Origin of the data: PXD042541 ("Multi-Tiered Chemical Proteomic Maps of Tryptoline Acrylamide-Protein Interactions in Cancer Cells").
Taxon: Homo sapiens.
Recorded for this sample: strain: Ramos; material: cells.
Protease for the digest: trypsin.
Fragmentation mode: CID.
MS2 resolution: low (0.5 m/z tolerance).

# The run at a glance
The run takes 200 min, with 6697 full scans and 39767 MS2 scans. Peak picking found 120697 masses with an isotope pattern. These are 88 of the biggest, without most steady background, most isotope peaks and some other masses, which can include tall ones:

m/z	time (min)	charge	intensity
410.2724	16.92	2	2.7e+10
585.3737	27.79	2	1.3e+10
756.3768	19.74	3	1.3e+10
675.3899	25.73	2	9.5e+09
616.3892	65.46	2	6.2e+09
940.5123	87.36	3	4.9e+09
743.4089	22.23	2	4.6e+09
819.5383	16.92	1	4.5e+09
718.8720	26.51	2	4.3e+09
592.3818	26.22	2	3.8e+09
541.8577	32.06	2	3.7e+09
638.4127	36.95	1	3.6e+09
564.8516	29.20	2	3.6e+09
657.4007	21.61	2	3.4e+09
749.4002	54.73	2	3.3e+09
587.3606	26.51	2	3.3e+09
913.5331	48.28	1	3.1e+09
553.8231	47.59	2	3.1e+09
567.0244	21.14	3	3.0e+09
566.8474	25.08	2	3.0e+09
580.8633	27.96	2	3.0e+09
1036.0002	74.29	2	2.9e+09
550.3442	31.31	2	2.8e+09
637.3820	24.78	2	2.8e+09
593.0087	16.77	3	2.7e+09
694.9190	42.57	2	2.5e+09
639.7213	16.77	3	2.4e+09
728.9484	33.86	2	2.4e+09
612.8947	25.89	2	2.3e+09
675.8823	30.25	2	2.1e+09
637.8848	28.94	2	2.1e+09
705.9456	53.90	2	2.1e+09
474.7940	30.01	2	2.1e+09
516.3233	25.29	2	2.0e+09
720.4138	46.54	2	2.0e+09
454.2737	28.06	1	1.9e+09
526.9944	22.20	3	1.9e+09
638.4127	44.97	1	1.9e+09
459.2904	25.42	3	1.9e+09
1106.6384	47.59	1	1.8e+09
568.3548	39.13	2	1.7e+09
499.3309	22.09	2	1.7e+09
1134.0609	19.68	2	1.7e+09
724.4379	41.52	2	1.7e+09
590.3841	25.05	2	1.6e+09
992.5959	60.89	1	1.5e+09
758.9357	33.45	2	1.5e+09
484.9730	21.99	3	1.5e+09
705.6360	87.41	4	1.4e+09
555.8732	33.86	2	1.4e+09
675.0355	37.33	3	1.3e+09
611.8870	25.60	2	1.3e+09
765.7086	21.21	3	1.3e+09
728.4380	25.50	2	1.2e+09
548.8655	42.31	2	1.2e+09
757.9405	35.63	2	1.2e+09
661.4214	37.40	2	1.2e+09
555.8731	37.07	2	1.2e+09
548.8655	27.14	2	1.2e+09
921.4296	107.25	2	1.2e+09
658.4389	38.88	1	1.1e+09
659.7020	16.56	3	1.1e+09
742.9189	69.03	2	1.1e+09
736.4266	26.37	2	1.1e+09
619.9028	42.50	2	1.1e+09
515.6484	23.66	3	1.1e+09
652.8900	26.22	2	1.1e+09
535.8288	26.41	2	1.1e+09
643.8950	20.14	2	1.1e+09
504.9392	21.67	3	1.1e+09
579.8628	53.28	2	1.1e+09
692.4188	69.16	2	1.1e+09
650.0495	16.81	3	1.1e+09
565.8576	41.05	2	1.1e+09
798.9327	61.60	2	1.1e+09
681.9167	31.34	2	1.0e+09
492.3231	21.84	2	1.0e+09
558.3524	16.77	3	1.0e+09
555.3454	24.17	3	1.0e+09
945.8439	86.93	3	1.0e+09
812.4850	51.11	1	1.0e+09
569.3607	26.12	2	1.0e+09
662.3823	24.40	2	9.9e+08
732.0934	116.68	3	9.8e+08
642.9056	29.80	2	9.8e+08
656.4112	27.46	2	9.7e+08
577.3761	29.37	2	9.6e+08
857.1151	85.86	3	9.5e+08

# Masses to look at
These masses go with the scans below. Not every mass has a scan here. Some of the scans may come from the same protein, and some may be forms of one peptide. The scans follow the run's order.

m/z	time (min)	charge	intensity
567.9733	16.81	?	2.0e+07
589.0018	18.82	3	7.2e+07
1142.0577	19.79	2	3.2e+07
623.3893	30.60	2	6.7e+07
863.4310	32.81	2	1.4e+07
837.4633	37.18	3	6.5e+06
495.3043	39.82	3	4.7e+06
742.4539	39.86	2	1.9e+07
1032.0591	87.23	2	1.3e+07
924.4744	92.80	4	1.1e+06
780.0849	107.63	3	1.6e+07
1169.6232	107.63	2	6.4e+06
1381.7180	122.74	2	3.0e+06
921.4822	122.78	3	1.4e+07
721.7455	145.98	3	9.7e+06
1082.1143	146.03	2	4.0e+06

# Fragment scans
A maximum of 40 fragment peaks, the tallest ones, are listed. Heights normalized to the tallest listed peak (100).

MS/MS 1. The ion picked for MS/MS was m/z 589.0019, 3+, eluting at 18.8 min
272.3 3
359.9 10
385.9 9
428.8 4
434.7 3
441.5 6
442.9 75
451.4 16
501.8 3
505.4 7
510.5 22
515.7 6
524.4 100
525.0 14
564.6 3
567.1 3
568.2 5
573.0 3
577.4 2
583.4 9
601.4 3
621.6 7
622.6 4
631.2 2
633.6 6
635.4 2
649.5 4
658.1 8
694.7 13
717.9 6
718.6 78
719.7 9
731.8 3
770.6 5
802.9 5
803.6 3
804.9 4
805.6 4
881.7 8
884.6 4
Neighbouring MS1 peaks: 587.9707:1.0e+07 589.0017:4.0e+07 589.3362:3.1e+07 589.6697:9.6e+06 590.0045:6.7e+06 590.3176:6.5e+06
Shortlist:
1. (tmtpro)-AEQHNYPGIK(tmtpro): firm, 99%
Protein: Cytoskeleton-associated protein 2-like (CKAP2L, Q8IYA6)
Peaks accounted for:
451.4  y1
564.6  y2
621.6  y3
718.6  y4
359.9  y4 2+
881.7  y5
441.5  y5 2+
567.1  y7 2+
631.2  y8 2+
505.4  b2
633.6  b3
770.6  b4
385.9  b4 2+
884.6  b5
442.9  b5 2+
524.4  b6 2+
573.0  b7 2+
601.4  b8 2+
658.1  b9 2+
583.4  p-H2O 3+
719.7  y4 13C

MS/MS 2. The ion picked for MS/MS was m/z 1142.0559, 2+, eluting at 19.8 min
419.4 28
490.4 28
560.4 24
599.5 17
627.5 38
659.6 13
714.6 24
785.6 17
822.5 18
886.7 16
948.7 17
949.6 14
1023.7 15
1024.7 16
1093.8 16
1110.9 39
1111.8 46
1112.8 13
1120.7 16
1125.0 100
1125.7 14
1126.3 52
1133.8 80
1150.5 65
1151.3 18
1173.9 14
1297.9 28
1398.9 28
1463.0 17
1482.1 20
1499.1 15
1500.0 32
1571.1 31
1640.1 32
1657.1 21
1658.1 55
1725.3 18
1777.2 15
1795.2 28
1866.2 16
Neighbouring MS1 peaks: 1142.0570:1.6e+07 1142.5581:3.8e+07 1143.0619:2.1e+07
Shortlist: none found

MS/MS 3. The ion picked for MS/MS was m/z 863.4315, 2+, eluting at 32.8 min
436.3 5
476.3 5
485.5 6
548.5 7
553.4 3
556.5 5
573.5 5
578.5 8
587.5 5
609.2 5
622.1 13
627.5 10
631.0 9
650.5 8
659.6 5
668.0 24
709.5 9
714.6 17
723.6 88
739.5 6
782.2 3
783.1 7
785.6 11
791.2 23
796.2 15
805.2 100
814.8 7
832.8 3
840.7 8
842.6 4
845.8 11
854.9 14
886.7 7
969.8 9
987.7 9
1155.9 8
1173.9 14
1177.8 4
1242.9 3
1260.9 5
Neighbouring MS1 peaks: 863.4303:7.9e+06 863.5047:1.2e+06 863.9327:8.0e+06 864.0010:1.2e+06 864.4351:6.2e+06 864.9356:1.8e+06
Shortlist:
1. (tmtpro)-NAHSATTWSGQYV: firm, 99%
Protein: Streptavidin (P22629, Streptomyces avidinii), a common contaminant
Peaks accounted for:
553.4  y5
739.5  y6
840.7  y7
627.5  b3
714.6  b4
785.6  b5
886.7  b6
987.7  b7
1173.9  b8
587.5  b8 2+
1260.9  b9
631.0  b9 2+
659.6  b10 2+
723.6  b11 2+
805.2  b12 2+
969.8  b7-H2O
1155.9  b8-H2O
1242.9  b9-H2O
796.2  b12-H2O 2+
854.9  p-H2O 2+

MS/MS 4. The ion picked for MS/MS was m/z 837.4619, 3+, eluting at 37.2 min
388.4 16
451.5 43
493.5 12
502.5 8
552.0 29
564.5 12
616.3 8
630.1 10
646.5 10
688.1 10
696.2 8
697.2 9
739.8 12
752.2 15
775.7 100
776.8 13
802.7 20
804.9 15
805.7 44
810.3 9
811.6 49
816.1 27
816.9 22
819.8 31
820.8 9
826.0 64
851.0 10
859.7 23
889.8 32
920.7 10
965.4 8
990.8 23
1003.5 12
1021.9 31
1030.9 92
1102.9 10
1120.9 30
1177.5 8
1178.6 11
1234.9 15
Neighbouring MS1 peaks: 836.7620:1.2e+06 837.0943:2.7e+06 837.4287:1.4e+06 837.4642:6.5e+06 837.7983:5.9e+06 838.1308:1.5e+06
Shortlist:
1. (tmtpro)-TQADVTTVNGTQTNPNIK(tmtpro): firm, 99%
Protein: Cytoskeleton-associated protein 2-like (CKAP2L, Q8IYA6)
Peaks accounted for:
451.5  y1
564.5  y2
775.7  y4
388.4  y4 2+
889.8  y5
990.8  y6
696.2  y10 2+
819.8  b5
920.7  b6
1120.9  b8
1234.9  b9
646.5  b10 2+
697.2  b11 2+
811.6  b13 2+
1030.9  b17 2+
630.1  y9-H2O 2+
752.2  b12-H2O 2+
859.7  b14-H2O 2+
965.4  b16-H2O 2+
802.7  b13-H2O 2+ or b5-NH3
1021.9  b17-H2O 2+ or b7
776.8  y4 13C
820.8  b5 13C

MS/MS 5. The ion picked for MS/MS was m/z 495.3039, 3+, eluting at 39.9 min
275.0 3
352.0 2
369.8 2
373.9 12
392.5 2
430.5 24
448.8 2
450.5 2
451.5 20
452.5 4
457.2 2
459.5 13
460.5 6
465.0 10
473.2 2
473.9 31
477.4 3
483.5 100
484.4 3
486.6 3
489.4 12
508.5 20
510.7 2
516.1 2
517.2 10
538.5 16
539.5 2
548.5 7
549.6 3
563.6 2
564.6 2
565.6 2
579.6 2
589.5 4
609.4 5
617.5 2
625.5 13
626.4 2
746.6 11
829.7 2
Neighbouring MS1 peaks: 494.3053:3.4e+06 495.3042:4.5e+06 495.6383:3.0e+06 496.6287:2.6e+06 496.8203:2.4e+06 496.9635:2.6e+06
Shortlist:
1. (tmtpro)-AQLELSSK(tmtpro): firm, 98%
Protein: Cytoskeleton-associated protein 2-like (CKAP2L, Q8IYA6)
Peaks accounted for:
451.5  y1
538.5  y2
625.5  y3
369.8  y4 2+
617.5  b3
746.6  b4
373.9  b4 2+
430.5  b5 2+
473.9  b6 2+
465.0  b6-H2O 2+
508.5  b7-H2O 2+
589.5  a3
489.4  p-H2O 3+
452.5  y1 13C
539.5  y2 13C
626.4  y3 13C

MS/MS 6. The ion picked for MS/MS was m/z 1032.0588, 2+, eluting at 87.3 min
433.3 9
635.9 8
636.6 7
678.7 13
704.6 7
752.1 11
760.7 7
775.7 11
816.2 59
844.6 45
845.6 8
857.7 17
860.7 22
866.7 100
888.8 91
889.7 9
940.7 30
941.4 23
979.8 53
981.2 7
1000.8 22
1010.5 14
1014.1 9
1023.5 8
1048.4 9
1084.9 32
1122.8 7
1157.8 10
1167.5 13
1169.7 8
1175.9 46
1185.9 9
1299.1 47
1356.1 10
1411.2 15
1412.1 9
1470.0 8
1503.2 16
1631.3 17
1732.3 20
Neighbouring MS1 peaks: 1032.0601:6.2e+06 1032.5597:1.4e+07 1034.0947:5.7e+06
Shortlist:
1. (tmtpro)-RNEALPVTLGFQTPES: firm, 99%
Protein: Cytoskeleton-associated protein 2-like (CKAP2L, Q8IYA6)
Peaks accounted for:
433.3  y4
979.8  y9
1175.9  y11
704.6  b3
775.7  b4
888.8  b5
1084.9  b7
1185.9  b8
1299.1  b9
1356.1  b10
678.7  b10 2+
1503.2  b11
1631.3  b12
816.2  b12 2+
1732.3  b13
866.7  b13 2+
1157.8  y11-H2O
860.7  y8-H2O or a5
1023.5  p-H2O 2+
889.7  b5 13C

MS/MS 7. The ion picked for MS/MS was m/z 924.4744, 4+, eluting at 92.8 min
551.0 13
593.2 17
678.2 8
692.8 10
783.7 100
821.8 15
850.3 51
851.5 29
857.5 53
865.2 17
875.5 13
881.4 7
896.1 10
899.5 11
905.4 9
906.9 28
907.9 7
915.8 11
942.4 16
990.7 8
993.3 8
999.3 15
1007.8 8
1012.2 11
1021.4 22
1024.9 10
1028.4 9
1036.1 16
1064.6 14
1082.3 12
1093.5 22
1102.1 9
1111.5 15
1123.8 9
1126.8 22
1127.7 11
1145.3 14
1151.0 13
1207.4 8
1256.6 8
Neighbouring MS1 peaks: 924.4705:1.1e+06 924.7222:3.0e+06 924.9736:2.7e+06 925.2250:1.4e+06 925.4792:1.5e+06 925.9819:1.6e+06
Shortlist:
1. YVLTGRYDSAPATDGSGTALGWTVAWK(tmtpro)NNYR: fair, 75%
Protein: Streptavidin (P22629, Streptomyces avidinii), a common contaminant, if the peptide is right
Peaks accounted for:
678.2  y8 2+
850.3  y11 2+
1021.4  y15 2+
1064.6  y16 2+
1093.5  y17 2+
1151.0  y18 2+
857.5  y21 3+
906.9  b18 2+
999.3  b20 2+
1111.5  b22-H2O 2+

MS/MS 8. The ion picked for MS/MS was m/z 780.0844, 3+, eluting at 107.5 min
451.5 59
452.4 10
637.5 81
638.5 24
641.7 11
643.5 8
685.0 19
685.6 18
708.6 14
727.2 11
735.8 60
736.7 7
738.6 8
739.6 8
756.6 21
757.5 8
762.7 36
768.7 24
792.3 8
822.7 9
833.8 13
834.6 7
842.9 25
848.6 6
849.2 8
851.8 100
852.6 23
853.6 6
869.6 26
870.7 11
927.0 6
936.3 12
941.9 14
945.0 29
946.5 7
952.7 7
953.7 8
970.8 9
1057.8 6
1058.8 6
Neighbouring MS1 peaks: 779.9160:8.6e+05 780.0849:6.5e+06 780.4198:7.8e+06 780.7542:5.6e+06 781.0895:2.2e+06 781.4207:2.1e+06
Shortlist:
1. INTQWLLTSGTTEANAWK(tmtpro): firm, 99%
Protein: Streptavidin (P22629, Streptomyces avidinii), a common contaminant
Peaks accounted for:
451.5  y1
637.5  y2
708.6  y3
822.7  y4
641.7  y9 2+
685.0  y10 2+
735.8  y11 2+
792.3  y12 2+
848.6  y13 2+
941.9  y14 2+
643.5  b5
756.6  b6
869.6  b7
970.8  b8
1057.8  b9
851.8  b16 2+
738.6  b6-H2O
952.7  b8-H2O
953.7  b8-NH3
452.4  y1 13C
638.5  y2 13C
757.5  b6 13C
870.7  b7 13C

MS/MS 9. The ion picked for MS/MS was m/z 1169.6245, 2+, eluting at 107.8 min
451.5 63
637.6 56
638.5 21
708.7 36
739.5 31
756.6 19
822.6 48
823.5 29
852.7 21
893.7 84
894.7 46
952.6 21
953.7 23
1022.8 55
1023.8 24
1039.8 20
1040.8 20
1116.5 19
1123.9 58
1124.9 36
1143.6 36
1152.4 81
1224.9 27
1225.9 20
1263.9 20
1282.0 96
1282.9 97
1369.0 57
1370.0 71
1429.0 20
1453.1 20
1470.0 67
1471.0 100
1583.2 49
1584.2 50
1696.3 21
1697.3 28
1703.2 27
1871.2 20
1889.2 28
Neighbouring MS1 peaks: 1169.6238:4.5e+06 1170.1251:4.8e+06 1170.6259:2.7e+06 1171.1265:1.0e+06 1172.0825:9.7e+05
Same neutral mass as scan 8, in a different charge state and at about the same time. Shared peaks include scan 8's b6, y1, y2, y3 and y4.
Shortlist:
1. INTQWLLTSGTTEANAWK(tmtpro): firm, 99%
Protein: Streptavidin (P22629, Streptomyces avidinii), a common contaminant
Peaks accounted for:
451.5  y1
637.6  y2
708.7  y3
822.6  y4
893.7  y5
1022.8  y6
1123.9  y7
1224.9  y8
1282.0  y9
1369.0  y10
1470.0  y11
1583.2  y12
1696.3  y13
756.6  b6
1263.9  y9-H2O
739.5  b6-NH3
852.7  b7-NH3
952.6  b8-H2O
953.7  b8-NH3
1039.8  b9-H2O
1040.8  b9-NH3
1429.0  b13-NH3
1871.2  b17-NH3
638.5  y2 13C
823.5  y4 13C
894.7  y5 13C
1023.8  y6 13C
1124.9  y7 13C
1225.9  y8 13C
1282.9  y9 13C
1584.2  y12 13C

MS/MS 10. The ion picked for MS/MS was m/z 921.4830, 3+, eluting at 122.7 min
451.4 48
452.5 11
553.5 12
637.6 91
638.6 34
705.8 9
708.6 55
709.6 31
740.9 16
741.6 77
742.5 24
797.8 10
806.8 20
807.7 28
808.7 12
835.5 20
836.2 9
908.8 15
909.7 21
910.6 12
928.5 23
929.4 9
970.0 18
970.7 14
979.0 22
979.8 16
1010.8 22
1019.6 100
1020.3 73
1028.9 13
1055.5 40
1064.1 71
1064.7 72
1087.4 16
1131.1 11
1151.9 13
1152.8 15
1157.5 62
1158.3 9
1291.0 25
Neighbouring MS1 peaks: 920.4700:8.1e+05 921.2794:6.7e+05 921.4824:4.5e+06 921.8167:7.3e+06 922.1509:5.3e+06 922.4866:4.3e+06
Shortlist:
1. (tmtpro)-YDSAPATDGSGTALGWTVAWK(tmtpro): good, 90%
Protein: Streptavidin (P22629, Streptomyces avidinii), a common contaminant
Peaks accounted for:
451.4  y1
637.6  y2
708.6  y3
807.7  y4
908.8  y5
1151.9  y7
741.6  b4
909.7  b6
806.8  b14 2+
797.8  b14-H2O 2+
452.5  y1 13C
638.6  y2 13C
709.6  y3 13C
742.5  b4 13C
808.7  y4 13C
910.6  b6 13C

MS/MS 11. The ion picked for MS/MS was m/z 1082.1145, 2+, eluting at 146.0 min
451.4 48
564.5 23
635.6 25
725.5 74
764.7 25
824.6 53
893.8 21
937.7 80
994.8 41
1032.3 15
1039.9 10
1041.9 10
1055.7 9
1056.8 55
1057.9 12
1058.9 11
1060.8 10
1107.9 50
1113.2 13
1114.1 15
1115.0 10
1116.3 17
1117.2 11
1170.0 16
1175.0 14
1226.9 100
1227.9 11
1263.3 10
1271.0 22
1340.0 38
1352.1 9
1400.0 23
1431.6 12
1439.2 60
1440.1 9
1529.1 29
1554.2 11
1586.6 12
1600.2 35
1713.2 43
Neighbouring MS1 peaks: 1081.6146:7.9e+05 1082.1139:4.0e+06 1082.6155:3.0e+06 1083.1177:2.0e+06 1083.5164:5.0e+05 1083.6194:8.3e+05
Shortlist:
1. (tmtpro)-GTFDVIGLYEEAIK(tmtpro): firm, 99%
Protein: Cytoskeleton-associated protein 2-like (CKAP2L, Q8IYA6)
Peaks accounted for:
451.4  y1
564.5  y2
635.6  y3
764.7  y4
893.8  y5
1056.8  y6
1170.0  y7
1226.9  y8
1340.0  y9
1439.2  y10
1554.2  y11
725.5  b4
824.6  b5
937.7  b6
994.8  b7
1107.9  b8
1271.0  b9
1400.0  b10
1529.1  b11
1600.2  b12
1713.2  b13
1057.9  y6 13C
1227.9  y8 13C
1440.1  y10 13C

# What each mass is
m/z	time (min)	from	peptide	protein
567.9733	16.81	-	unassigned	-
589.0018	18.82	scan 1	(tmtpro)-AEQHNYPGIK(tmtpro)	CKAP2L
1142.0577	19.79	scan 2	unassigned	-
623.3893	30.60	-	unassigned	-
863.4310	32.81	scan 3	(tmtpro)-NAHSATTWSGQYV	Streptavidin (P22629) of Streptomyces avidinii, a contaminant
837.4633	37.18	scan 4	(tmtpro)-TQADVTTVNGTQTNPNIK(tmtpro)	CKAP2L
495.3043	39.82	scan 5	(tmtpro)-AQLELSSK(tmtpro)	CKAP2L
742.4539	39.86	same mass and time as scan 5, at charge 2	(tmtpro)-AQLELSSK(tmtpro)	CKAP2L
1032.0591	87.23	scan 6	(tmtpro)-RNEALPVTLGFQTPES	CKAP2L
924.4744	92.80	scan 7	YVLTGRYDSAPATDGSGTALGWTVAWK(tmtpro)NNYR (uncertain)	Streptavidin (P22629) of Streptomyces avidinii, a contaminant, if the peptide is right
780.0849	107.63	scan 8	INTQWLLTSGTTEANAWK(tmtpro)	Streptavidin (P22629) of Streptomyces avidinii, a contaminant
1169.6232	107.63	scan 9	INTQWLLTSGTTEANAWK(tmtpro)	Streptavidin (P22629) of Streptomyces avidinii, a contaminant
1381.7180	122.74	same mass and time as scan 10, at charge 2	(tmtpro)-YDSAPATDGSGTALGWTVAWK(tmtpro)	Streptavidin (P22629) of Streptomyces avidinii, a contaminant
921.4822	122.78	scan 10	(tmtpro)-YDSAPATDGSGTALGWTVAWK(tmtpro)	Streptavidin (P22629) of Streptomyces avidinii, a contaminant
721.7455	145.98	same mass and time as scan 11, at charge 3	(tmtpro)-GTFDVIGLYEEAIK(tmtpro)	CKAP2L
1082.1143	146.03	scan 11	(tmtpro)-GTFDVIGLYEEAIK(tmtpro)	CKAP2L

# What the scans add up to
- Scans 1, 4, 5, 6 and 11: 5 peptides of Cytoskeleton-associated protein 2-like (CKAP2L, Q8IYA6). These scans cover residues 439-456, 513-520, 569-582, 654-663 and 730-745 of its 745 residues.
- Scans 3, 8, 9 and 10: 3 peptides of Streptavidin (P22629, Streptomyces avidinii), a common contaminant. These scans cover residues 84-104, 109-121 and 128-145 of its 183 residues. Scan 7 may belong here too.